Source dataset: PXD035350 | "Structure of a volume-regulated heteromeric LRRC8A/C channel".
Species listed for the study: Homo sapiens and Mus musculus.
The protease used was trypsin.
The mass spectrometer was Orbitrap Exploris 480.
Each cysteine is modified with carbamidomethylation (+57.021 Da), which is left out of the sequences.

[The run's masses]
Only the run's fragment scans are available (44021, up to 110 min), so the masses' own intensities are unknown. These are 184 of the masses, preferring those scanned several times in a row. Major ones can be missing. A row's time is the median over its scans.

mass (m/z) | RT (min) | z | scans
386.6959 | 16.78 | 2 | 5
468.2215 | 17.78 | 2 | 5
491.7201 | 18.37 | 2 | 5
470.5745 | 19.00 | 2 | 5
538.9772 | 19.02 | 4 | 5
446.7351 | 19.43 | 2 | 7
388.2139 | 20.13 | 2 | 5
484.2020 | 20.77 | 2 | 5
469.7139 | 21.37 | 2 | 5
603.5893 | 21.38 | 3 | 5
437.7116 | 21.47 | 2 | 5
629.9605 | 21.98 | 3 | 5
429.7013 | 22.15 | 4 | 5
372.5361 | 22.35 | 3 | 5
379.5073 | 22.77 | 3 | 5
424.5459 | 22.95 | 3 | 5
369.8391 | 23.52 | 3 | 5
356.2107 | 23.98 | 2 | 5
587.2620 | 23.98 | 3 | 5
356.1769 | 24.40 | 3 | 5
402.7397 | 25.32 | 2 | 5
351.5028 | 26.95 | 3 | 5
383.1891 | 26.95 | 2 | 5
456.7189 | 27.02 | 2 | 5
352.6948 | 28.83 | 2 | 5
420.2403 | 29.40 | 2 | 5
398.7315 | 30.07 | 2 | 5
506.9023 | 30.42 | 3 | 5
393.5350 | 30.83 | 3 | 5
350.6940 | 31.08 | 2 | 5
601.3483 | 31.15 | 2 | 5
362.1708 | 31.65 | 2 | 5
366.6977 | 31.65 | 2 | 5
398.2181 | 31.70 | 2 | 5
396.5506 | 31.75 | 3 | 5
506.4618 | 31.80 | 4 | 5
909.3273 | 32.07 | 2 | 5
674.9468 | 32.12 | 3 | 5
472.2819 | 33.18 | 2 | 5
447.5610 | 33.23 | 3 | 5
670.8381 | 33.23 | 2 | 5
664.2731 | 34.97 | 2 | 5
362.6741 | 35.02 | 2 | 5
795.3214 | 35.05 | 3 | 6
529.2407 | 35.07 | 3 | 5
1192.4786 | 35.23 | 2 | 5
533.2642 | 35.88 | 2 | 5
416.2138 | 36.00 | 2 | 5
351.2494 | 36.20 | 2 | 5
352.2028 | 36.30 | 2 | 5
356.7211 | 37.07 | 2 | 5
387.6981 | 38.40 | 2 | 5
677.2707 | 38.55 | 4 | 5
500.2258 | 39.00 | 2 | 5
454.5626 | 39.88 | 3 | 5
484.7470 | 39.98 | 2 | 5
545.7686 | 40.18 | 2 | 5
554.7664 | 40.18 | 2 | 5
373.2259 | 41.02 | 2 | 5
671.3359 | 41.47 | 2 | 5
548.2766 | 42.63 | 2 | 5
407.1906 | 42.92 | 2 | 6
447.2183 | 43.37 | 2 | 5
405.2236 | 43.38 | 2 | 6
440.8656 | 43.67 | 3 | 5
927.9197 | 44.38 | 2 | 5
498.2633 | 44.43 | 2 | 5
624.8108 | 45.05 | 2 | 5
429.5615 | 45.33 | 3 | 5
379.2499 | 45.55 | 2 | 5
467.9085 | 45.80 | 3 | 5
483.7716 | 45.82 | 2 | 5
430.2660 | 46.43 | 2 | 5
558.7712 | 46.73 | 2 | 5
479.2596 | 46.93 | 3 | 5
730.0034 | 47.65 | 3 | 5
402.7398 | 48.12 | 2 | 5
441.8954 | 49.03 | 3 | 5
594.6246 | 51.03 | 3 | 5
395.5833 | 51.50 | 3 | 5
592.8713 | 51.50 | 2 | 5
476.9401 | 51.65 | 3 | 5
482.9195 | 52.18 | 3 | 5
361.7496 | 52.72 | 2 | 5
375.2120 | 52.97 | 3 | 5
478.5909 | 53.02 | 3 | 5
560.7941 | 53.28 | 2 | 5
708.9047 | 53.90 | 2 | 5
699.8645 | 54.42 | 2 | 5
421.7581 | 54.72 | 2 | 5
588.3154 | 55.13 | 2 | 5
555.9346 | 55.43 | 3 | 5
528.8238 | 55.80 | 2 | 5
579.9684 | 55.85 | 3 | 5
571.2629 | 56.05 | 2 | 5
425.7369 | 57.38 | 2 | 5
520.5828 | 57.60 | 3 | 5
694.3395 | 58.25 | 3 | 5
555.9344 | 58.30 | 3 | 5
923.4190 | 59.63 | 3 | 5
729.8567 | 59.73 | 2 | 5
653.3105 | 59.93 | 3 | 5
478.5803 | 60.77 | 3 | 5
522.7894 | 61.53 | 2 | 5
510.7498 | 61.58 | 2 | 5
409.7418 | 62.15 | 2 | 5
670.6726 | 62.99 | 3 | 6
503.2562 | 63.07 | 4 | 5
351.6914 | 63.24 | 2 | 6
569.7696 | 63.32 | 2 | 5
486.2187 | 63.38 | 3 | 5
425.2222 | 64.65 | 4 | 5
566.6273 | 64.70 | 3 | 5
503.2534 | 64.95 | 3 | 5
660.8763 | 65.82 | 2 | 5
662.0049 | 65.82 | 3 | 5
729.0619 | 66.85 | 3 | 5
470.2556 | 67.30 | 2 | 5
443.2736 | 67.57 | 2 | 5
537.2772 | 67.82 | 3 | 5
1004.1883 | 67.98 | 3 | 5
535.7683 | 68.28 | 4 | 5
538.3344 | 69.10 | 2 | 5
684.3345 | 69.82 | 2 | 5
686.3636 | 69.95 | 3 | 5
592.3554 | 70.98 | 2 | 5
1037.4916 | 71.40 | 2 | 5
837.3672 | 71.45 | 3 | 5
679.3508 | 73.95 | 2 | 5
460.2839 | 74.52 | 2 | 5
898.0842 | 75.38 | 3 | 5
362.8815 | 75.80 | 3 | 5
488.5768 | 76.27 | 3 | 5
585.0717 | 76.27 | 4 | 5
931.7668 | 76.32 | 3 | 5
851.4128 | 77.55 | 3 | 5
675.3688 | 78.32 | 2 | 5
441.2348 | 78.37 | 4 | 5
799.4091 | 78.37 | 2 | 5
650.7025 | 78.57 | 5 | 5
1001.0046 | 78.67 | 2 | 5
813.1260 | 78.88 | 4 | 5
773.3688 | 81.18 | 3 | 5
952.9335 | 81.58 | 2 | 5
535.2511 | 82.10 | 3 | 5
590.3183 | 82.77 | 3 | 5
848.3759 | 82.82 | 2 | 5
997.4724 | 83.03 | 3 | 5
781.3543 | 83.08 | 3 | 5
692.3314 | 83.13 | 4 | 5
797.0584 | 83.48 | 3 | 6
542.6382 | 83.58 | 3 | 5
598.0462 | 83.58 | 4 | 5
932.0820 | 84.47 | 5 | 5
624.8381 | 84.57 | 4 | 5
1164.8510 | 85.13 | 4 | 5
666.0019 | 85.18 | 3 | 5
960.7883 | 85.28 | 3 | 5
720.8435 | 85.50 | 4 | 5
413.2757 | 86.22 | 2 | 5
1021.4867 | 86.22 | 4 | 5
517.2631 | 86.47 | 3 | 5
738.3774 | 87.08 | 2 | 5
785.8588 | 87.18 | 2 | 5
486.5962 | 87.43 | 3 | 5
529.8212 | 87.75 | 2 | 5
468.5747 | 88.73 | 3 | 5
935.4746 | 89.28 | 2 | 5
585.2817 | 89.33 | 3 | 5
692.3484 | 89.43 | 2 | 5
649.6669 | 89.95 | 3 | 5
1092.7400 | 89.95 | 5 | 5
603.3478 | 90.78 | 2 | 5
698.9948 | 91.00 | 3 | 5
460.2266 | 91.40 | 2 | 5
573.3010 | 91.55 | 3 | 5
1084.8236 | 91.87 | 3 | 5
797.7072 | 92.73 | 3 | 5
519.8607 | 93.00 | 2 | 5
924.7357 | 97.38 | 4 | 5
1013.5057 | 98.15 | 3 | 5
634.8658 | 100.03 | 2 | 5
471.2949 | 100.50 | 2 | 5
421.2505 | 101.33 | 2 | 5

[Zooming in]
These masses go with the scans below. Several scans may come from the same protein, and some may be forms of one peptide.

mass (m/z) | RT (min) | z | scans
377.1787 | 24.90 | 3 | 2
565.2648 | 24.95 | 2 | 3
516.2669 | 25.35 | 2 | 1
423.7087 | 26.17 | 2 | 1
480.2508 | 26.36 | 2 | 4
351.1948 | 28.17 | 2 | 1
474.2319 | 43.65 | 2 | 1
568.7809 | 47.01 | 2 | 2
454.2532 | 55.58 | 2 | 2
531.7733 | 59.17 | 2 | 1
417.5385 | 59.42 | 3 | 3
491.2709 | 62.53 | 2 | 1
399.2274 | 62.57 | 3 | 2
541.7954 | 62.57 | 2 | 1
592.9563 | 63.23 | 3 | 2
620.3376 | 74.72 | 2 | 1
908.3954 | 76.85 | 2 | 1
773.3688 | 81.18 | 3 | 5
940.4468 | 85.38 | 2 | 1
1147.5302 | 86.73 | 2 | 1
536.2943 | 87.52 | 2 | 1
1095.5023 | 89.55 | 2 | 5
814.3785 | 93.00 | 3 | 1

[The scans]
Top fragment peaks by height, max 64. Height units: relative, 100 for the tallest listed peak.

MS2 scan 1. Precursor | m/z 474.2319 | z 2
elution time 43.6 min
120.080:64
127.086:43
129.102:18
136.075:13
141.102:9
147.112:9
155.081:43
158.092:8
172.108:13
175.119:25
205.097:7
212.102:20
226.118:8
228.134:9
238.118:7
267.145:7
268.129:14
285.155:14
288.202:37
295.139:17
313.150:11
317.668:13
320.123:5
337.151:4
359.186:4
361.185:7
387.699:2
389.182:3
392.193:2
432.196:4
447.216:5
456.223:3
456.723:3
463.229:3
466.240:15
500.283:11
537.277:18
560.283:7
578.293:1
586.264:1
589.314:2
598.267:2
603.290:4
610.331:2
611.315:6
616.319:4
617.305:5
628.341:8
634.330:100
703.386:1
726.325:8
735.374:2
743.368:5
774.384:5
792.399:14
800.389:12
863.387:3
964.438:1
Labelled peaks: [(175.119, "y1"), (288.202, "y2"), (500.283, "y4"), (628.341, "y5"), (743.368, "y6"), (800.389, "y7"), (205.097, "b2"), (320.123, "b3"), (158.092, "y1-NH3"), (610.331, "y5-H2O"), (611.315, "y5-NH3"), (120.080, "imm F")]
Assignment: FGDQPDIR (confidence 99%)
Source protein: Splicing factor 3B subunit 3 (SF3B3, Q15393)

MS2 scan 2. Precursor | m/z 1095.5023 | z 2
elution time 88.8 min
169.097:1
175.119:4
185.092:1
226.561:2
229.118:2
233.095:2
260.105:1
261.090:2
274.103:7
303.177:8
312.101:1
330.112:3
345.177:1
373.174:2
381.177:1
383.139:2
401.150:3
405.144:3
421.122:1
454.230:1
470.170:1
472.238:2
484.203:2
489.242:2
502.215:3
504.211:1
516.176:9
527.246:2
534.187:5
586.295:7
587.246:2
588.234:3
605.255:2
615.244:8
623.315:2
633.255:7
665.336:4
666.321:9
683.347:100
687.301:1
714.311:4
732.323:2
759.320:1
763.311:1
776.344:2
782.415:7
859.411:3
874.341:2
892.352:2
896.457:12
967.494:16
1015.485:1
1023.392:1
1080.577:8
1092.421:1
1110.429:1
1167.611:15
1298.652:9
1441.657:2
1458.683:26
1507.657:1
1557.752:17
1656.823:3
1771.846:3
Labelled peaks: [(175.119, "y1"), (303.177, "y2"), (489.242, "y4"), (586.295, "y5"), (683.347, "y6"), (782.415, "y7"), (896.457, "y8"), (967.494, "y9"), (1080.577, "y10"), (1167.611, "y11"), (1298.652, "y12"), (1458.683, "y13"), (1557.752, "y14"), (1656.823, "y15"), (1771.846, "y16"), (261.090, "b2"), (534.187, "b5"), (633.255, "b6"), (732.323, "b7"), (892.352, "b8"), (1023.392, "b9"), (1110.429, "b10"), (1507.657, "b14"), (665.336, "y6-H2O"), (666.321, "y6-NH3"), (1441.657, "y13-NH3"), (330.112, "b3-H2O"), (401.150, "b4-H2O"), (516.176, "b5-H2O"), (615.244, "b6-H2O"), (714.311, "b7-H2O"), (874.341, "b8-H2O"), (1092.421, "b10-H2O"), (233.095, "a2"), (260.105, "internal-VC"), (274.103, "internal-SAD"), (373.174, "internal-SADV"), (381.177, "internal-PPGE"), (405.144, "internal-MSAD")]
Assignment: EMSADVVCMSLANVPPGEQR (confidence 99%)
Source protein: Splicing factor 3B subunit 3 (SF3B3, Q15393)

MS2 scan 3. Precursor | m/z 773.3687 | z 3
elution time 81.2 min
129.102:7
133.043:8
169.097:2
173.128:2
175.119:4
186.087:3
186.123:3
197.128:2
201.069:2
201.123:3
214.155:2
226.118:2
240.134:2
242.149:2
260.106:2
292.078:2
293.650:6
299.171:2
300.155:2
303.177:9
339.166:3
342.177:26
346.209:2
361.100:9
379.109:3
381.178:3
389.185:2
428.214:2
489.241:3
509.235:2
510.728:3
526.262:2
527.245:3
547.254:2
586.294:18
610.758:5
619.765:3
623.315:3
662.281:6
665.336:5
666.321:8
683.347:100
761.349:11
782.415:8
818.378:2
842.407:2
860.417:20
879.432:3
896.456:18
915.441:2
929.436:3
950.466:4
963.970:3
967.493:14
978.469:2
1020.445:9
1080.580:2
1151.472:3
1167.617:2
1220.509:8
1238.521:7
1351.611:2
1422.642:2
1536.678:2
Relative to scan 2, the neutral mass is about 128.09 Da heavier. The peaks in common include that scan's y4, y5, y6, y7, y8, y9, y10 and y11. Shifted by that mass: scan 2's b2 to 389.185 (b3 here), b5 to 662.281 (b6 here), b6 to 761.349 (b7 here), b7 to 860.417 (b8 here), b8 to 1020.445 (b9 here).
Labelled peaks: [(175.119, "y1"), (303.177, "y2"), (489.241, "y4"), (586.294, "y5"), (293.650, "y5^2+"), (683.347, "y6"), (342.177, "y6^2+"), (782.415, "y7"), (896.456, "y8"), (967.493, "y9"), (1080.580, "y10"), (1167.617, "y11"), (389.185, "b3"), (547.254, "b5"), (662.281, "b6"), (761.349, "b7"), (381.178, "b7^2+"), (860.417, "b8"), (1020.445, "b9"), (510.728, "b9^2+"), (1238.521, "b11"), (619.765, "b11^2+"), (1351.611, "b12"), (1422.642, "b13"), (1536.678, "b14"), (818.378, "b15^2+"), (665.336, "y6-H2O"), (666.321, "y6-NH3"), (879.432, "y8-NH3"), (950.466, "y9-NH3"), (240.134, "b2-H2O"), (842.407, "b8-H2O"), (1220.509, "b11-H2O"), (610.758, "b11-H2O^2+"), (173.128, "internal-SL-CO"), (186.087, "internal-AN"), (197.128, "internal-VP"), (201.123, "internal-SL"), (260.106, "internal-VC"), (292.078, "internal-CM"), (299.171, "internal-LAN"), (361.100, "internal-CMS-H2O"), (379.109, "internal-CMS"), (509.235, "internal-PPGEQ"), (133.043, "imm C(cam)")]
Assignment: KEMSADVVCMSLANVPPGEQR (confidence 99%)
Source protein: Splicing factor 3B subunit 3 (SF3B3, Q15393)

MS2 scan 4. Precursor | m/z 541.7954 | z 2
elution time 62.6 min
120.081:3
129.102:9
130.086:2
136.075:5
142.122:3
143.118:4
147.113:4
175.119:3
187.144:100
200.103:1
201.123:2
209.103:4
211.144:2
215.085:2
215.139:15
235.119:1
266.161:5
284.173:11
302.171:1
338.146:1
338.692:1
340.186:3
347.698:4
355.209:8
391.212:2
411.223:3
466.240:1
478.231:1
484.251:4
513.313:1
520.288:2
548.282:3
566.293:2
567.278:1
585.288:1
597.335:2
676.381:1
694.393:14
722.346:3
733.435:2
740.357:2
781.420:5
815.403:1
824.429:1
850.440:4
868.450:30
Labelled peaks: [(147.113, "y1"), (284.173, "y2"), (355.209, "y3"), (484.251, "y4"), (597.335, "y5"), (694.393, "y6"), (347.698, "y6^2+"), (781.420, "y7"), (391.212, "y7^2+"), (868.450, "y8"), (215.139, "b2"), (302.171, "b3"), (129.102, "y1-H2O"), (130.086, "y1-NH3"), (266.161, "y2-H2O"), (466.240, "y4-H2O"), (676.381, "y6-H2O"), (338.692, "y6-H2O^2+"), (850.440, "y8-H2O"), (187.144, "a2"), (201.123, "internal-IS"), (209.103, "internal-AH"), (211.144, "internal-PL"), (338.146, "internal-EAH"), (340.186, "internal-PLE"), (411.223, "internal-PLEA"), (548.282, "internal-PLEAH")]
Assignment: TISSPLEAHK (confidence 99%)
Source protein: Splicing factor 3B subunit 3 (SF3B3, Q15393)

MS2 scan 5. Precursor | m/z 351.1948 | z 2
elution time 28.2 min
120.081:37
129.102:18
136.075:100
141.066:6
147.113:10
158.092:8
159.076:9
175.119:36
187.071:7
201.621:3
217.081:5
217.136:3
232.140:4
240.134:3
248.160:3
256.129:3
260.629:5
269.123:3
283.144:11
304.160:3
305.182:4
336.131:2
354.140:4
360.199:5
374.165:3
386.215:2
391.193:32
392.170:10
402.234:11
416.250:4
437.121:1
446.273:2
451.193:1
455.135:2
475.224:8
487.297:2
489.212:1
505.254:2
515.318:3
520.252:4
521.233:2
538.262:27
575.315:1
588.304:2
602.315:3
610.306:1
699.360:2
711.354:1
Labelled peaks: [(147.113, "y1"), (248.160, "y2"), (305.182, "y3"), (402.234, "y4"), (201.621, "y4^2+"), (515.318, "y5"), (187.071, "b2"), (129.102, "y1-H2O"), (159.076, "a2")]
Assignment: GELPGTK (confidence 90%)
Source protein: Prolyl 4-hydroxylase subunit alpha-2 (P4HA2, O15460)
Another precursor seems to contribute: SEHPPLCGR (3+, m/z 351.50): y1 175.119, b2 217.081, y2 232.140, b3 354.140, y3 392.170, b4 451.193, y4 505.254, y6 699.360

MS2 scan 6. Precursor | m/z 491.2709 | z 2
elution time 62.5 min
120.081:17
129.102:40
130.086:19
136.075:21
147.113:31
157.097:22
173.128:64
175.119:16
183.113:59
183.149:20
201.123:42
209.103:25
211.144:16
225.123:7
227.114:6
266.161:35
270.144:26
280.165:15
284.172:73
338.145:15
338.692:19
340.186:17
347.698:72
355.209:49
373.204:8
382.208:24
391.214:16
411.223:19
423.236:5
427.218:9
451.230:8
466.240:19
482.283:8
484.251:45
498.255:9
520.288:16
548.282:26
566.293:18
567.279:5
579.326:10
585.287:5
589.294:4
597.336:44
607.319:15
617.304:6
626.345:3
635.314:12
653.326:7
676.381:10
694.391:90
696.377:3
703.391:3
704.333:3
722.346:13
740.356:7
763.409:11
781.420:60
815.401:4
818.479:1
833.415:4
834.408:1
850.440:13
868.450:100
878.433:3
Against scan 4, this peptide measures about 101.05 Da lighter. Shared peaks include scan 4's y3, y4, y5, y6, y6^2+, y7, y7^2+ and y8. Shifted by that mass: scan 4's b3 to 201.123 (b2 here).
Labelled peaks: [(147.113, "y1"), (284.172, "y2"), (355.209, "y3"), (484.251, "y4"), (597.336, "y5"), (694.391, "y6"), (347.698, "y6^2+"), (781.420, "y7"), (391.214, "y7^2+"), (868.450, "y8"), (201.123, "b2"), (129.102, "y1-H2O"), (130.086, "y1-NH3"), (266.161, "y2-H2O"), (466.240, "y4-H2O"), (579.326, "y5-H2O"), (676.381, "y6-H2O"), (338.692, "y6-H2O^2+"), (763.409, "y7-H2O"), (382.208, "y7-H2O^2+"), (850.440, "y8-H2O"), (183.113, "b2-H2O"), (270.144, "b3-H2O"), (173.128, "a2"), (183.149, "internal-PL-CO"), (209.103, "internal-AH"), (211.144, "internal-PL"), (338.145, "internal-EAH"), (340.186, "internal-PLE"), (411.223, "internal-PLEA"), (427.218, "internal-SPLE"), (451.230, "internal-LEAH"), (548.282, "internal-PLEAH")]
Assignment: ISSPLEAHK (confidence 99%)
Source protein: Splicing factor 3B subunit 3 (SF3B3, Q15393)

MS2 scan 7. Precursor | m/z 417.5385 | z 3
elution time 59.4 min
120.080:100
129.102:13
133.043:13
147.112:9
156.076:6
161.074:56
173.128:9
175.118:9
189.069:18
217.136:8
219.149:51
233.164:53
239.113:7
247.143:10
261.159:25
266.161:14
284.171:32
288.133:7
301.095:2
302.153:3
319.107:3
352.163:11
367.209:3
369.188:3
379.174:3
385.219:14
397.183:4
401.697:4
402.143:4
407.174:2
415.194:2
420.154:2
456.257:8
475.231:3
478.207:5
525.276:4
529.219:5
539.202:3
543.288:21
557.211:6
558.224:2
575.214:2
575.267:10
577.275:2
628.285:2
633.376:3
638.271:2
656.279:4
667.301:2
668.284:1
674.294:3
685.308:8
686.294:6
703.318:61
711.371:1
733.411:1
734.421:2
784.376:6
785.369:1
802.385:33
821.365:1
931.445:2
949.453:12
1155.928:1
Labelled peaks: [(147.112, "y1"), (284.171, "y2"), (385.219, "y3"), (456.257, "y4"), (543.288, "y5"), (703.318, "y6"), (352.163, "y6^2+"), (802.385, "y7"), (401.697, "y7^2+"), (949.453, "y8"), (475.231, "y8^2+"), (189.069, "b2"), (302.153, "b3"), (129.102, "y1-H2O"), (266.161, "y2-H2O"), (367.209, "y3-H2O"), (525.276, "y5-H2O"), (685.308, "y6-H2O"), (686.294, "y6-NH3"), (784.376, "y7-H2O"), (931.445, "y8-H2O"), (161.074, "a2"), (219.149, "internal-FV-CO"), (233.164, "internal-IF-CO"), (239.113, "internal-TH"), (247.143, "internal-FV"), (261.159, "internal-IF"), (301.095, "internal-CSA-H2O"), (319.107, "internal-CSA"), (397.183, "internal-SATH"), (407.174, "internal-FVC"), (420.154, "internal-CSAT"), (120.080, "imm F"), (133.043, "imm C(cam)")]
Assignment: GMIFVCSATHK (confidence 99%)
Source protein: Splicing factor 3B subunit 3 (SF3B3, Q15393)

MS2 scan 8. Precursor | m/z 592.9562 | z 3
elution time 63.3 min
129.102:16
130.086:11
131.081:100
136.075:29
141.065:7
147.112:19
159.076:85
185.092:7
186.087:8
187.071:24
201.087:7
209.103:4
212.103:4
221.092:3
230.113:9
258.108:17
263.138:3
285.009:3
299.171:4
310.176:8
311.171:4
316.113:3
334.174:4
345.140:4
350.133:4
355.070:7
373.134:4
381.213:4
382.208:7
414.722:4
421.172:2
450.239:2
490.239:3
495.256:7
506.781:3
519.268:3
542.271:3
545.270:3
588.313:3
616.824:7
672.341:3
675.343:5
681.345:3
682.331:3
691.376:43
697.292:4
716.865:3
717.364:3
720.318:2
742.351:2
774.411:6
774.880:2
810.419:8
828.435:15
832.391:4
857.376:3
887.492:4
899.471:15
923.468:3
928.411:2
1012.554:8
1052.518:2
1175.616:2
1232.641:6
Labelled peaks: [(147.112, "y1"), (310.176, "y2"), (381.213, "y3"), (495.256, "y4"), (691.376, "y6"), (828.435, "y7"), (414.722, "y7^2+"), (899.471, "y8"), (450.239, "y8^2+"), (1012.554, "y9"), (506.781, "y9^2+"), (1175.616, "y10"), (588.313, "y10^2+"), (1232.641, "y11"), (616.824, "y11^2+"), (681.345, "y12^2+"), (716.865, "y13^2+"), (159.076, "b2"), (230.113, "b3"), (345.140, "b4"), (129.102, "y1-H2O"), (130.086, "y1-NH3"), (672.341, "y12-H2O^2+"), (141.065, "b2-H2O"), (212.103, "b3-H2O"), (131.081, "a2"), (186.087, "internal-NA"), (187.071, "internal-AD"), (201.087, "internal-AE"), (209.103, "internal-AH"), (221.092, "internal-GY"), (258.108, "internal-AAD"), (311.171, "internal-PVN"), (316.113, "internal-DAE"), (334.174, "internal-GYL"), (350.133, "internal-EGY"), (373.134, "internal-DAEG"), (382.208, "internal-PVNA"), (421.172, "internal-AEGY"), (545.270, "internal-PVNAY"), (136.075, "imm Y"), (717.364, "y13^2+ 13C")]
Assignment: SAADAEGYLAHPVNAYK (confidence 99%)
Source protein: Prolyl 4-hydroxylase subunit alpha-2 (P4HA2, O15460)

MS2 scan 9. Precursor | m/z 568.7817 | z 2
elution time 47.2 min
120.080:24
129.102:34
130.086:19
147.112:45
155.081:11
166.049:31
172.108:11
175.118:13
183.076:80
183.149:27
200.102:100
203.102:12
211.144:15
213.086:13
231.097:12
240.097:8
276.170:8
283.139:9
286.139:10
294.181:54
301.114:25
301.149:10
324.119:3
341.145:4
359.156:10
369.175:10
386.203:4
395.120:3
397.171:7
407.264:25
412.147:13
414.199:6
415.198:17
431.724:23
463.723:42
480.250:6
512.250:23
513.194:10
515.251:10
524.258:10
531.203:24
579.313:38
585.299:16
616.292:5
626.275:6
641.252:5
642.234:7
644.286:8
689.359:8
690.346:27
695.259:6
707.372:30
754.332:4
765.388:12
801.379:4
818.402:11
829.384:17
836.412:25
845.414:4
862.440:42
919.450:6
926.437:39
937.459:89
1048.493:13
Labelled peaks: [(147.112, "y1"), (294.181, "y2"), (407.264, "y3"), (579.313, "y5"), (707.372, "y6"), (836.412, "y7"), (937.459, "y8"), (200.102, "b2"), (301.149, "b3"), (129.102, "y1-H2O"), (130.086, "y1-NH3"), (276.170, "y2-H2O"), (689.359, "y6-H2O"), (690.346, "y6-NH3"), (818.402, "y7-H2O"), (919.450, "y8-H2O"), (1048.493, "y9-NH3"), (524.258, "y9-H2O^2+"), (183.076, "b2-NH3"), (283.139, "b3-H2O"), (172.108, "a2"), (203.102, "internal-TE-CO"), (213.086, "internal-TE-H2O"), (231.097, "internal-TE"), (286.139, "internal-GDI"), (301.114, "internal-QGD"), (341.145, "internal-QTE-H2O"), (359.156, "internal-QTE"), (414.199, "internal-QGDI"), (120.080, "imm F")]
Assignment: AQTEQGDIFK (confidence 99%)
Source protein: Splicing factor 3B subunit 3 (SF3B3, Q15393)

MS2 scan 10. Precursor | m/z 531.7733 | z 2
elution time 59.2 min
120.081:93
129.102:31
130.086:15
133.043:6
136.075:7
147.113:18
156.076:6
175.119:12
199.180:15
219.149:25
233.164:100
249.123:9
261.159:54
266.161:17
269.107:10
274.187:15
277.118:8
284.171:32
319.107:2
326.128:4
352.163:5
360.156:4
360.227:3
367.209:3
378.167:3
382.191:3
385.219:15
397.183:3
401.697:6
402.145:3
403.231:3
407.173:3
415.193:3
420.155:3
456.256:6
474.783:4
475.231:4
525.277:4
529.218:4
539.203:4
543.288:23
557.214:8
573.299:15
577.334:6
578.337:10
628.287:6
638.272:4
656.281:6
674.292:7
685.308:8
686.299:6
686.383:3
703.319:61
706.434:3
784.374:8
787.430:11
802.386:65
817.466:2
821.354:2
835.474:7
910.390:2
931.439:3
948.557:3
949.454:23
Relative to scan 7, the neutral mass is about 188.06 Da lighter. The peaks in common include scan 7's y4, y5, y6, y6^2+, y7, y7^2+, y8 and y8^2+.
Labelled peaks: [(147.113, "y1"), (284.171, "y2"), (385.219, "y3"), (456.256, "y4"), (543.288, "y5"), (703.319, "y6"), (352.163, "y6^2+"), (802.386, "y7"), (401.697, "y7^2+"), (949.454, "y8"), (475.231, "y8^2+"), (261.159, "b2"), (360.227, "b3"), (129.102, "y1-H2O"), (130.086, "y1-NH3"), (266.161, "y2-H2O"), (367.209, "y3-H2O"), (525.277, "y5-H2O"), (685.308, "y6-H2O"), (784.374, "y7-H2O"), (931.439, "y8-H2O"), (233.164, "a2"), (319.107, "internal-CSA"), (397.183, "internal-SATH"), (407.173, "internal-FVC"), (420.155, "internal-CSAT"), (120.081, "imm F"), (133.043, "imm C(cam)")]
Assignment: IFVCSATHK (confidence 99%)
Source protein: Splicing factor 3B subunit 3 (SF3B3, Q15393)

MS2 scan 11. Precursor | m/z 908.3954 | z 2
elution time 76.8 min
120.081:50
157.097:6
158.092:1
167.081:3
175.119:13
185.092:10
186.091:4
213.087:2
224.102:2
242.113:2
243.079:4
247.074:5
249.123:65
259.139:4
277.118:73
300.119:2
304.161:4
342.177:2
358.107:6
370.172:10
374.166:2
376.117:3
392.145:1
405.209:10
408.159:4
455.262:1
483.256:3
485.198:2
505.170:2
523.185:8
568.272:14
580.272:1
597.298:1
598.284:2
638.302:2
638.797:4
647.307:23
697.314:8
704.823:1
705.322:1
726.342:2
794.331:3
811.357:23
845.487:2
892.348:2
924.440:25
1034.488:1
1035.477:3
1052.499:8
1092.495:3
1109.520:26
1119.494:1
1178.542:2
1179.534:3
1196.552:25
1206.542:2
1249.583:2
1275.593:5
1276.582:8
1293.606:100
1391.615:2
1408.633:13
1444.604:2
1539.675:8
Labelled peaks: [(175.119, "y1"), (304.161, "y2"), (405.209, "y3"), (568.272, "y4"), (697.314, "y5"), (811.357, "y6"), (924.440, "y7"), (1052.499, "y8"), (1109.520, "y9"), (1196.552, "y10"), (1293.606, "y11"), (647.307, "y11^2+"), (1408.633, "y12"), (704.823, "y12^2+"), (1539.675, "y13"), (277.118, "b2"), (408.159, "b3"), (523.185, "b4"), (892.348, "b8"), (158.092, "y1-NH3"), (794.331, "y6-NH3"), (1034.488, "y8-H2O"), (1035.477, "y8-NH3"), (1092.495, "y9-NH3"), (1178.542, "y10-H2O"), (1179.534, "y10-NH3"), (1275.593, "y11-H2O"), (1276.582, "y11-NH3"), (638.302, "y11-H2O^2+"), (638.797, "y11-NH3^2+"), (1391.615, "y12-NH3"), (505.170, "b4-H2O"), (249.123, "a2"), (157.097, "internal-PS-CO"), (167.081, "internal-PS-H2O"), (185.092, "internal-PS"), (213.087, "internal-DP"), (224.102, "internal-PSG-H2O"), (242.113, "internal-PSG"), (247.074, "internal-MD"), (300.119, "internal-DPS"), (358.107, "internal-EMD-H2O"), (370.172, "internal-PSGQ"), (376.117, "internal-EMD"), (483.256, "internal-PSGQL"), (597.298, "internal-PSGQLN"), (120.081, "imm F"), (705.322, "y12^2+ 13C")]
Assignment: FEMDPSGQLNEYTER (confidence 99%)
Source protein: Splicing factor 3B subunit 3 (SF3B3, Q15393)

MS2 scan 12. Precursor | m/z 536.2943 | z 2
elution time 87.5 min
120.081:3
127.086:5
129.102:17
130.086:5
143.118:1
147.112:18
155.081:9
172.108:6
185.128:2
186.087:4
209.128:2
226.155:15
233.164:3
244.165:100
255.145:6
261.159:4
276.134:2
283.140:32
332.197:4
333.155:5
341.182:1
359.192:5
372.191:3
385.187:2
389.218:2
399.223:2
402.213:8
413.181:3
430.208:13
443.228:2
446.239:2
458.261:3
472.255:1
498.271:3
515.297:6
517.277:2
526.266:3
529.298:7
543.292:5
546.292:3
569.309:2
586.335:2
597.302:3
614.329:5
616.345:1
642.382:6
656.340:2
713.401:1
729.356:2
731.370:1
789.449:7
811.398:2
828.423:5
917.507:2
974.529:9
Labelled peaks: [(147.112, "y1"), (244.165, "y2"), (359.192, "y3"), (458.261, "y4"), (529.298, "y5"), (642.382, "y6"), (789.449, "y7"), (917.507, "y8"), (974.529, "y9"), (155.081, "b2"), (283.140, "b3"), (430.208, "b4"), (543.292, "b5"), (614.329, "b6"), (713.401, "b7"), (828.423, "b8"), (129.102, "y1-H2O"), (130.086, "y1-NH3"), (226.155, "y2-H2O"), (341.182, "y3-H2O"), (413.181, "b4-NH3"), (526.266, "b5-NH3"), (597.302, "b6-NH3"), (811.398, "b8-NH3"), (127.086, "a2"), (255.145, "a3"), (402.213, "a4"), (515.297, "a5"), (586.335, "a6"), (185.128, "internal-LA"), (186.087, "internal-GQ"), (233.164, "internal-FL-CO"), (261.159, "internal-FL"), (276.134, "internal-QF"), (332.197, "internal-FLA"), (333.155, "internal-GQF"), (389.218, "internal-QFL"), (399.223, "internal-LAVD"), (446.239, "internal-GQFL"), (120.081, "imm F")]
Assignment: PGQFLAVDPK (confidence 99%)
Source protein: Splicing factor 3B subunit 3 (SF3B3, Q15393)

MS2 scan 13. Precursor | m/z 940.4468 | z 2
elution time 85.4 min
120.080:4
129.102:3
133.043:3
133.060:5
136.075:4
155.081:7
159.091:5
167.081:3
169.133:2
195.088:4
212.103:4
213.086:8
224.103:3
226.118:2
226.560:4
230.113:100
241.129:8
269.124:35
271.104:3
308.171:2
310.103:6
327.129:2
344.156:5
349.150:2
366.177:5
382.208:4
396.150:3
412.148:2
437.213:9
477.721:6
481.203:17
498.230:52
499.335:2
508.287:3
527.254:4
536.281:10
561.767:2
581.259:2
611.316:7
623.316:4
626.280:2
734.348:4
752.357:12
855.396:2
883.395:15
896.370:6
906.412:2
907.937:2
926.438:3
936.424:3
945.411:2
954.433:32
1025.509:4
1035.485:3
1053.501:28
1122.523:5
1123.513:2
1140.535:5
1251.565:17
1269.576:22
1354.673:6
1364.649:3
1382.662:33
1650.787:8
Labelled peaks: [(133.060, "y1"), (230.113, "y2"), (344.156, "y3"), (498.230, "y5"), (611.316, "y6"), (195.088, "b2"), (308.171, "b3"), (437.213, "b4"), (536.281, "b5"), (623.316, "b6"), (752.357, "b7"), (883.395, "b8"), (954.433, "b9"), (477.721, "b9^2+"), (1053.501, "b10"), (527.254, "b10^2+"), (1140.535, "b11"), (1269.576, "b12"), (1382.662, "b13"), (1650.787, "b16"), (212.103, "y2-H2O"), (213.086, "y2-NH3"), (327.129, "y3-NH3"), (481.203, "y5-NH3"), (734.348, "b7-H2O"), (936.424, "b9-H2O"), (1035.485, "b10-H2O"), (1122.523, "b11-H2O"), (561.767, "b11-H2O^2+"), (1251.565, "b12-H2O"), (1364.649, "b13-H2O"), (508.287, "a5"), (855.396, "a8"), (926.438, "a9"), (1025.509, "a10"), (1354.673, "a13"), (155.081, "internal-PG"), (269.124, "internal-PGN"), (366.177, "internal-PGNP"), (382.208, "internal-LPGN")]
Assignment: HGLEVSEMAVSELPGNPN (confidence 99%)
Source protein: Splicing factor 3B subunit 3 (SF3B3, Q15393)

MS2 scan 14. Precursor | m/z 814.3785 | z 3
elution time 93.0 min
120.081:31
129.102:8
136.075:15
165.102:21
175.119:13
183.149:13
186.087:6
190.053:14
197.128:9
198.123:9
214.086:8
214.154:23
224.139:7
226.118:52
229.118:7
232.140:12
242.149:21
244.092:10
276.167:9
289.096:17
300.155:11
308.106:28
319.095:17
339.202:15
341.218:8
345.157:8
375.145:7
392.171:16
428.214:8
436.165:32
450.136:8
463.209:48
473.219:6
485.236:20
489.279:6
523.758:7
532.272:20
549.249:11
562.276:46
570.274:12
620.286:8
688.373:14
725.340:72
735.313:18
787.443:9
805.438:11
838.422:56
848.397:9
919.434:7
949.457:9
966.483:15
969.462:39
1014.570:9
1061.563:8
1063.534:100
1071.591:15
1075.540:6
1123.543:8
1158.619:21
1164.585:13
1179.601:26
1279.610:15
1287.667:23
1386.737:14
Labelled peaks: [(175.119, "y1"), (232.140, "y2"), (392.171, "y3"), (463.209, "y4"), (562.276, "y5"), (725.340, "y6"), (838.422, "y7"), (966.483, "y8"), (1063.534, "y9"), (532.272, "y9^2+"), (1164.585, "y10"), (1279.610, "y11"), (308.106, "b2"), (436.165, "b3"), (549.249, "b4"), (620.286, "b5"), (735.313, "b6"), (848.397, "b7"), (919.434, "b8"), (375.145, "y3-NH3"), (949.457, "y8-NH3"), (523.758, "y9-NH3^2+"), (186.087, "internal-AN"), (198.123, "internal-PQ-CO"), (214.154, "internal-QI-CO"), (226.118, "internal-PQ"), (229.118, "internal-DL"), (242.149, "internal-QI"), (244.092, "internal-NE"), (289.096, "internal-CQ"), (300.155, "internal-IAD"), (339.202, "internal-PQL"), (428.214, "internal-QIAD"), (473.219, "internal-CQIA"), (120.081, "imm F"), (136.075, "imm Y")]
Assignment: FCQIADLANEDTPQLYVACGR (confidence 99%)
Source protein: Splicing factor 3B subunit 3 (SF3B3, Q15393)

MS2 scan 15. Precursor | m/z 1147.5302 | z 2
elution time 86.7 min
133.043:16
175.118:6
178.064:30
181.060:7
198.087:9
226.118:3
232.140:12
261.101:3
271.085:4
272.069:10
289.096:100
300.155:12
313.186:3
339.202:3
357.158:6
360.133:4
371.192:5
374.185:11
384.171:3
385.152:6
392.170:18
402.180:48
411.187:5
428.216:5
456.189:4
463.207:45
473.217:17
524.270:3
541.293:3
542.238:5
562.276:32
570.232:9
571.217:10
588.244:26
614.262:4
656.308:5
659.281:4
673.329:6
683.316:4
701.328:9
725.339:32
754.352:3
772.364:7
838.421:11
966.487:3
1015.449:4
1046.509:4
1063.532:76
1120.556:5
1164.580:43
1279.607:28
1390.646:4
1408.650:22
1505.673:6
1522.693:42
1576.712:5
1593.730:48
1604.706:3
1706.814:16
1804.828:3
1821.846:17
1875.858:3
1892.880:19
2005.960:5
Relative to scan 14, the neutral mass is about 147.07 Da lighter. Shared peaks include scan 14's y4, y5, y6, y7, y8, y9, y10 and y11. Moved by the same mass: that scan's b3 to 289.096 (b2 here), b4 to 402.180 (b3 here), b5 to 473.217 (b4 here), b6 to 588.244 (b5 here), b7 to 701.328 (b6 here).
Labelled peaks: [(175.118, "y1"), (232.140, "y2"), (392.170, "y3"), (463.207, "y4"), (562.276, "y5"), (725.339, "y6"), (838.421, "y7"), (966.487, "y8"), (1063.532, "y9"), (1164.580, "y10"), (1279.607, "y11"), (1408.650, "y12"), (1522.693, "y13"), (1593.730, "y14"), (1706.814, "y15"), (1821.846, "y16"), (1892.880, "y17"), (2005.960, "y18"), (289.096, "b2"), (402.180, "b3"), (473.217, "b4"), (588.244, "b5"), (701.328, "b6"), (772.364, "b7"), (1015.449, "b9"), (1046.509, "y9-NH3"), (1390.646, "y12-H2O"), (1505.673, "y13-NH3"), (1576.712, "y14-NH3"), (1804.828, "y16-NH3"), (1875.858, "y17-NH3"), (271.085, "b2-H2O"), (272.069, "b2-NH3"), (384.171, "b3-H2O"), (385.152, "b3-NH3"), (456.189, "b4-NH3"), (570.232, "b5-H2O"), (571.217, "b5-NH3"), (683.316, "b6-H2O"), (754.352, "b7-H2O"), (133.043, "a1"), (261.101, "a2"), (374.185, "a3"), (673.329, "a6"), (226.118, "internal-PQ"), (300.155, "internal-IAD"), (313.186, "internal-QIA"), (339.202, "internal-PQL"), (371.192, "internal-ADLA"), (428.216, "internal-QIAD")]
Assignment: CQIADLANEDTPQLYVACGR (confidence 99%)
Source protein: Splicing factor 3B subunit 3 (SF3B3, Q15393)

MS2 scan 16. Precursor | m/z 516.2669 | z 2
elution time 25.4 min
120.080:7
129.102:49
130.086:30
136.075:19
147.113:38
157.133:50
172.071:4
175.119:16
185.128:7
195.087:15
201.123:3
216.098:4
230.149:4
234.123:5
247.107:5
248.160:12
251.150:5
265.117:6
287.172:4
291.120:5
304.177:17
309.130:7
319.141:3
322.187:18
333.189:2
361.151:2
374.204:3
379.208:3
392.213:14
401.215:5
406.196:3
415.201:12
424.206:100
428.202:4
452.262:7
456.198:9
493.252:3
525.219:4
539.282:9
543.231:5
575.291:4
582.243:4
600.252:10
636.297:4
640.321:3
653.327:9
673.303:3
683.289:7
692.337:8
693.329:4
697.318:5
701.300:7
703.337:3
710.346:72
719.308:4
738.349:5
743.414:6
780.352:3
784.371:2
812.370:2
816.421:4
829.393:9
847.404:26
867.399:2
Labelled peaks: [(147.113, "y1"), (248.160, "y2"), (392.213, "y4"), (539.282, "y5"), (653.327, "y6"), (710.346, "y7"), (847.404, "y8"), (424.206, "y8^2+"), (185.128, "b2"), (322.187, "b3"), (379.208, "b4"), (493.252, "b5"), (640.321, "b6"), (784.371, "b8"), (129.102, "y1-H2O"), (130.086, "y1-NH3"), (230.149, "y2-H2O"), (287.172, "y3-H2O"), (374.204, "y4-H2O"), (636.297, "y6-NH3"), (692.337, "y7-H2O"), (829.393, "y8-H2O"), (415.201, "y8-H2O^2+"), (304.177, "b3-H2O"), (157.133, "a2"), (172.071, "internal-GN"), (195.087, "internal-HG"), (251.150, "internal-IH"), (309.130, "internal-HGN"), (319.141, "internal-GNF"), (456.198, "internal-HGNF"), (120.080, "imm F")]
Assignment: AIHGNFSGTK (confidence 99%)
Source protein: Splicing factor 3B subunit 3 (SF3B3, Q15393)

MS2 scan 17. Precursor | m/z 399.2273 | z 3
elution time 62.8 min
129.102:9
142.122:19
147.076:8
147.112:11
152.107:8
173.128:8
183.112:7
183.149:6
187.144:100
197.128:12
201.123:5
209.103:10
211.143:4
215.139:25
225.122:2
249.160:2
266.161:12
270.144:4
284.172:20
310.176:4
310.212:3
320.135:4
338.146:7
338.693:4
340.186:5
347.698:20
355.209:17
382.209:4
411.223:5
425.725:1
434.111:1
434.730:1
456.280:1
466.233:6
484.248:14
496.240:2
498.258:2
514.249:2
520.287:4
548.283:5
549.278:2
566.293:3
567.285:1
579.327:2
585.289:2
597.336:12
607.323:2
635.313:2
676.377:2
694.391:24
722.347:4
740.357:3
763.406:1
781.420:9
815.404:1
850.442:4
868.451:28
Relative to scan 4, this peptide measures about 113.08 Da heavier. The peaks in common include scan 4's y2, y3, y4, y5, y6, y6^2+, y7 and y8.
Labelled peaks: [(147.112, "y1"), (284.172, "y2"), (355.209, "y3"), (484.248, "y4"), (597.336, "y5"), (694.391, "y6"), (347.698, "y6^2+"), (781.420, "y7"), (868.451, "y8"), (434.730, "y8^2+"), (215.139, "b2"), (129.102, "y1-H2O"), (266.161, "y2-H2O"), (579.327, "y5-H2O"), (676.377, "y6-H2O"), (338.693, "y6-H2O^2+"), (763.406, "y7-H2O"), (382.209, "y7-H2O^2+"), (850.442, "y8-H2O"), (425.725, "y8-H2O^2+"), (197.128, "b2-H2O"), (310.212, "b3-H2O"), (187.144, "a2"), (173.128, "internal-IS-CO"), (183.112, "internal-IS-H2O"), (183.149, "internal-PL-CO"), (201.123, "internal-IS"), (209.103, "internal-AH"), (211.143, "internal-PL"), (320.135, "internal-EAH-H2O"), (338.146, "internal-EAH"), (340.186, "internal-PLE"), (411.223, "internal-PLEA"), (548.283, "internal-PLEAH")]
Assignment: LTISSPLEAHK (confidence 99%)
Source protein: Splicing factor 3B subunit 3 (SF3B3, Q15393)

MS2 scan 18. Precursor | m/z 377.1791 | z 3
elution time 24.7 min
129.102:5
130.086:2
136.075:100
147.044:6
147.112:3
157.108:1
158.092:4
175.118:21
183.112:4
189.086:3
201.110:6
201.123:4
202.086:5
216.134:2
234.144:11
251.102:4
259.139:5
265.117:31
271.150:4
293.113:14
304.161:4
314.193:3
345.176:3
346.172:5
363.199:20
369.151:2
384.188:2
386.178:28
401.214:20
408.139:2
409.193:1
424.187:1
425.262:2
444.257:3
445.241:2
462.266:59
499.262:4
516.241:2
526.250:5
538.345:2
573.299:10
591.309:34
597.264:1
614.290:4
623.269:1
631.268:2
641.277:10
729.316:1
Labelled peaks: [(175.118, "y1"), (304.161, "y2"), (401.214, "y3"), (201.110, "y3^2+"), (516.241, "y4"), (631.268, "y5"), (271.150, "b2"), (386.178, "b3"), (499.262, "b4"), (614.290, "b5"), (729.316, "b6"), (157.108, "y1-H2O"), (158.092, "y1-NH3"), (384.188, "y3-NH3"), (369.151, "b3-NH3"), (597.264, "b5-NH3")]
Assignment: RNDLDDPER (confidence 99%)
Source protein: Splicing factor 3B subunit 3 (SF3B3, Q15393)

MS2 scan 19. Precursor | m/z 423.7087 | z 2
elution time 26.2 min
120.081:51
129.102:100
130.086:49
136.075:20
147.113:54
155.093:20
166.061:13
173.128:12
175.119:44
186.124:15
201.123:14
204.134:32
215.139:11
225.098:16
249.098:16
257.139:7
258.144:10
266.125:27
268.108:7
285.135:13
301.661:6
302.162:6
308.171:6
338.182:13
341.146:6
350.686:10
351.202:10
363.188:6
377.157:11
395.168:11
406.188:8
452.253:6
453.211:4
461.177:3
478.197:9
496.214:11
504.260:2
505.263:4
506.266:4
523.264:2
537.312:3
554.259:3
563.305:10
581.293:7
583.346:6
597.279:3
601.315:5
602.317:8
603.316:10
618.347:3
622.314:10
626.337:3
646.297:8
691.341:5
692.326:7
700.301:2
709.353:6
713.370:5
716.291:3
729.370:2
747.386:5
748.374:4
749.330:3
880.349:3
Labelled peaks: [(147.113, "y1"), (204.134, "y2"), (351.202, "y3"), (452.253, "y4"), (581.293, "y5"), (709.353, "y6"), (266.125, "b2"), (395.168, "b3"), (496.214, "b4"), (700.301, "b6"), (129.102, "y1-H2O"), (130.086, "y1-NH3"), (186.124, "y2-H2O"), (691.341, "y6-H2O"), (692.326, "y6-NH3"), (249.098, "b2-NH3"), (377.157, "b3-H2O"), (120.081, "imm F")]
Assignment: HQETFGK (confidence 99%)
Source protein: Splicing factor 3B subunit 3 (SF3B3, Q15393)

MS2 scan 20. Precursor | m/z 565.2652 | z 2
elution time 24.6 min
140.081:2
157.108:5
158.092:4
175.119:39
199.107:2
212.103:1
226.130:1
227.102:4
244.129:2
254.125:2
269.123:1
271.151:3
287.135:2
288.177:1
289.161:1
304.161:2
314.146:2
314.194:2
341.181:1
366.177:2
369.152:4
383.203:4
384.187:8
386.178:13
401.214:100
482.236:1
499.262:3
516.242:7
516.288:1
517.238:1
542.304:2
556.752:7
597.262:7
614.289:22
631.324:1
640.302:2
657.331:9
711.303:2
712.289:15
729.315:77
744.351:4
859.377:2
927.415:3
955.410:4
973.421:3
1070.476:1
Same neutral mass as scan 18, in a different charge state and at about the same time. Shared peaks include scan 18's b3, b4, b5, b6, y1, y2, y3 and y4.
Labelled peaks: [(175.119, "y1"), (304.161, "y2"), (401.214, "y3"), (516.242, "y4"), (744.351, "y6"), (859.377, "y7"), (973.421, "y8"), (271.151, "b2"), (386.178, "b3"), (499.262, "b4"), (614.289, "b5"), (729.315, "b6"), (955.410, "b8"), (157.108, "y1-H2O"), (158.092, "y1-NH3"), (287.135, "y2-NH3"), (383.203, "y3-H2O"), (384.187, "y3-NH3"), (254.125, "b2-NH3"), (369.152, "b3-NH3"), (482.236, "b4-NH3"), (597.262, "b5-NH3"), (711.303, "b6-H2O"), (712.289, "b6-NH3"), (927.415, "a8"), (556.752, "p-NH3^2+"), (199.107, "internal-PE-CO"), (227.102, "internal-PE")]
Assignment: RNDLDDPER (confidence 99%)
Source protein: Splicing factor 3B subunit 3 (SF3B3, Q15393)

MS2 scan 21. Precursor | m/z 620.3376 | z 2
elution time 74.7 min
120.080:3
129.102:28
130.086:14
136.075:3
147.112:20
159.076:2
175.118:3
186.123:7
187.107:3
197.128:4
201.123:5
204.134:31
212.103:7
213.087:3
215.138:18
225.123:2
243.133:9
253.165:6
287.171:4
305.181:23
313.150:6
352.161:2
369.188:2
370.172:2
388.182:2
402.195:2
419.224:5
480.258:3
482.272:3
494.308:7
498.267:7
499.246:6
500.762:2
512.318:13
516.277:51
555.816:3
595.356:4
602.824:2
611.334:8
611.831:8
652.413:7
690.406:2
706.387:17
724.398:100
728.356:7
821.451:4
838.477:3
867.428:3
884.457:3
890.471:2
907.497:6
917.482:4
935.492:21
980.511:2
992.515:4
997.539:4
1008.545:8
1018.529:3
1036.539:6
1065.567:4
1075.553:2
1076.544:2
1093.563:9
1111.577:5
Labelled peaks: [(147.112, "y1"), (204.134, "y2"), (305.181, "y3"), (419.224, "y4"), (516.277, "y5"), (728.356, "y7"), (884.457, "y8"), (997.539, "y9"), (555.816, "y10^2+"), (243.133, "b2"), (512.318, "b4"), (724.398, "b6"), (821.451, "b7"), (935.492, "b8"), (1036.539, "b9"), (1093.563, "b10"), (129.102, "y1-H2O"), (130.086, "y1-NH3"), (186.123, "y2-H2O"), (187.107, "y2-NH3"), (287.171, "y3-H2O"), (402.195, "y4-NH3"), (498.267, "y5-H2O"), (499.246, "y5-NH3"), (867.428, "y8-NH3"), (980.511, "y9-NH3"), (225.123, "b2-H2O"), (494.308, "b4-H2O"), (706.387, "b6-H2O"), (917.482, "b8-H2O"), (1018.529, "b9-H2O"), (1075.553, "b10-H2O"), (1076.544, "b10-NH3"), (215.138, "a2"), (907.497, "a8"), (1008.545, "a9"), (1065.567, "a10"), (611.334, "p-H2O^2+"), (159.076, "internal-TG"), (212.103, "internal-PN"), (213.087, "internal-PD"), (313.150, "internal-PNT"), (369.188, "internal-RPD"), (370.172, "internal-PNTG"), (482.272, "internal-LRPD"), (611.831, "p-H2O^2+ 13C")]
Assignment: ELLRPDPNTGK (confidence 99%)
Source protein: Splicing factor 3B subunit 3 (SF3B3, Q15393)

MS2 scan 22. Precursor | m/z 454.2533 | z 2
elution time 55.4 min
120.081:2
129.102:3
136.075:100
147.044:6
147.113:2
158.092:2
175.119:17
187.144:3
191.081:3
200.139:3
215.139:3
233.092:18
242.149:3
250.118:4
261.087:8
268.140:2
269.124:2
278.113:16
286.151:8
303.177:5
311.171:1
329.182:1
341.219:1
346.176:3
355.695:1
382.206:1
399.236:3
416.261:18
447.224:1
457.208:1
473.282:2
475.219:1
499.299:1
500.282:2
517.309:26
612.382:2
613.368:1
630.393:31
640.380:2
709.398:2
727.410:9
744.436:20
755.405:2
Labelled peaks: [(175.119, "y1"), (303.177, "y2"), (416.261, "y3"), (517.309, "y4"), (630.393, "y5"), (744.436, "y6"), (278.113, "b2"), (158.092, "y1-NH3"), (286.151, "y2-NH3"), (399.236, "y3-NH3"), (499.299, "y4-H2O"), (500.282, "y4-NH3"), (612.382, "y5-H2O"), (613.368, "y5-NH3"), (727.410, "y6-NH3"), (261.087, "b2-NH3"), (475.219, "b4-NH3"), (250.118, "a2"), (187.144, "internal-LT-CO"), (215.139, "internal-LT"), (242.149, "internal-LQ"), (311.171, "internal-NLT-H2O"), (329.182, "internal-NLT"), (136.075, "imm Y")]
Assignment: YNLTLQR (confidence 99%)
Source protein: Splicing factor 3B subunit 3 (SF3B3, Q15393)

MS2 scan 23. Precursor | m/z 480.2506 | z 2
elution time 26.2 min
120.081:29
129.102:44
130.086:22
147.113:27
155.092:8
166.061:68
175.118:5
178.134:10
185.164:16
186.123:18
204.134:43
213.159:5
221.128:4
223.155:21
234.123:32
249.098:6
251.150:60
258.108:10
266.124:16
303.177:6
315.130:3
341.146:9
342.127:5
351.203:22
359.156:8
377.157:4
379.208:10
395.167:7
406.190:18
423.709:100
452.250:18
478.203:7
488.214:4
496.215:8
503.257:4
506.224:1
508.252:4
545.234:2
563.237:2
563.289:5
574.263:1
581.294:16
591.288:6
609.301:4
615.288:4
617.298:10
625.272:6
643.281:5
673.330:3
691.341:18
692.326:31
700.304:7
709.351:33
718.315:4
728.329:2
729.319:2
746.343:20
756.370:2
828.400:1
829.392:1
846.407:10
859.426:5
Compared with scan 19, this peptide measures about 113.08 Da heavier. The peaks in common include scan 19's y1, y2, y3, y4, y5 and y6. Shifted by that mass: that scan's b2 to 379.208 (b3 here), b3 to 508.252 (b4 here), b4 to 609.301 (b5 here).
Labelled peaks: [(147.113, "y1"), (204.134, "y2"), (351.203, "y3"), (452.250, "y4"), (581.294, "y5"), (709.351, "y6"), (846.407, "y7"), (423.709, "y7^2+"), (251.150, "b2"), (379.208, "b3"), (508.252, "b4"), (609.301, "b5"), (756.370, "b6"), (129.102, "y1-H2O"), (130.086, "y1-NH3"), (186.123, "y2-H2O"), (691.341, "y6-H2O"), (692.326, "y6-NH3"), (828.400, "y7-H2O"), (829.392, "y7-NH3"), (591.288, "b5-H2O"), (223.155, "a2"), (258.108, "internal-QE"), (266.124, "internal-HQ"), (341.146, "internal-QET-H2O"), (359.156, "internal-QET"), (377.157, "internal-HQE-H2O"), (395.167, "internal-HQE"), (496.215, "internal-HQET"), (506.224, "internal-QETF"), (120.081, "imm F")]
Assignment: IHQETFGK (confidence 99%)
Source protein: Splicing factor 3B subunit 3 (SF3B3, Q15393)

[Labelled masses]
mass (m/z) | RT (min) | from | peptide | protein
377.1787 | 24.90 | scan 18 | RNDLDDPER | SF3B3
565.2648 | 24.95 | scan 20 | RNDLDDPER | SF3B3
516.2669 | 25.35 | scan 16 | AIHGNFSGTK | SF3B3
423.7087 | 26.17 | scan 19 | HQETFGK | SF3B3
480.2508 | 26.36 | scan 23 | IHQETFGK | SF3B3
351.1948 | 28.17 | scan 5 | GELPGTK | P4HA2
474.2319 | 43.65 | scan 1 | FGDQPDIR | SF3B3
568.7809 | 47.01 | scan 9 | AQTEQGDIFK | SF3B3
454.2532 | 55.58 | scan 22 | YNLTLQR | SF3B3
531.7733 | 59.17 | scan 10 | IFVCSATHK | SF3B3
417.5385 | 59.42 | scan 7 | GMIFVCSATHK | SF3B3
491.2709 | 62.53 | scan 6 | ISSPLEAHK | SF3B3
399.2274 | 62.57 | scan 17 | LTISSPLEAHK | SF3B3
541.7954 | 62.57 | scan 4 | TISSPLEAHK | SF3B3
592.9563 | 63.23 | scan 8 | SAADAEGYLAHPVNAYK | P4HA2
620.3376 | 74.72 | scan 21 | ELLRPDPNTGK | SF3B3
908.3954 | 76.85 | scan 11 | FEMDPSGQLNEYTER | SF3B3
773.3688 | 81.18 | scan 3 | KEMSADVVCMSLANVPPGEQR | SF3B3
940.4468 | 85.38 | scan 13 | HGLEVSEMAVSELPGNPN | SF3B3
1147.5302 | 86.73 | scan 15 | CQIADLANEDTPQLYVACGR | SF3B3
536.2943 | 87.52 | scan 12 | PGQFLAVDPK | SF3B3
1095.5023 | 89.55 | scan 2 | EMSADVVCMSLANVPPGEQR | SF3B3
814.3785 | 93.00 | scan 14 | FCQIADLANEDTPQLYVACGR | SF3B3

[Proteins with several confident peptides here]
- Scans 1, 2, 3, 4, 6, 7, 9, 10, 11, 12, 13, 14, 15, 16, 17, 18, 19, 20, 21, 22 and 23: 20 peptides of Splicing factor 3B subunit 3 (SF3B3, Q15393). These scans cover residues 4-10, 17-26, 39-49, 102-109, 117-126, 152-162, 261-268, 275-294, 303-312, 409-429, 440-457 and 566-601 of its 1217 residues.
- Scans 5 and 8: 2 peptides of Prolyl 4-hydroxylase subunit alpha-2 (P4HA2, O15460). These scans cover residues 72-88 and 153-159 of its 535 residues.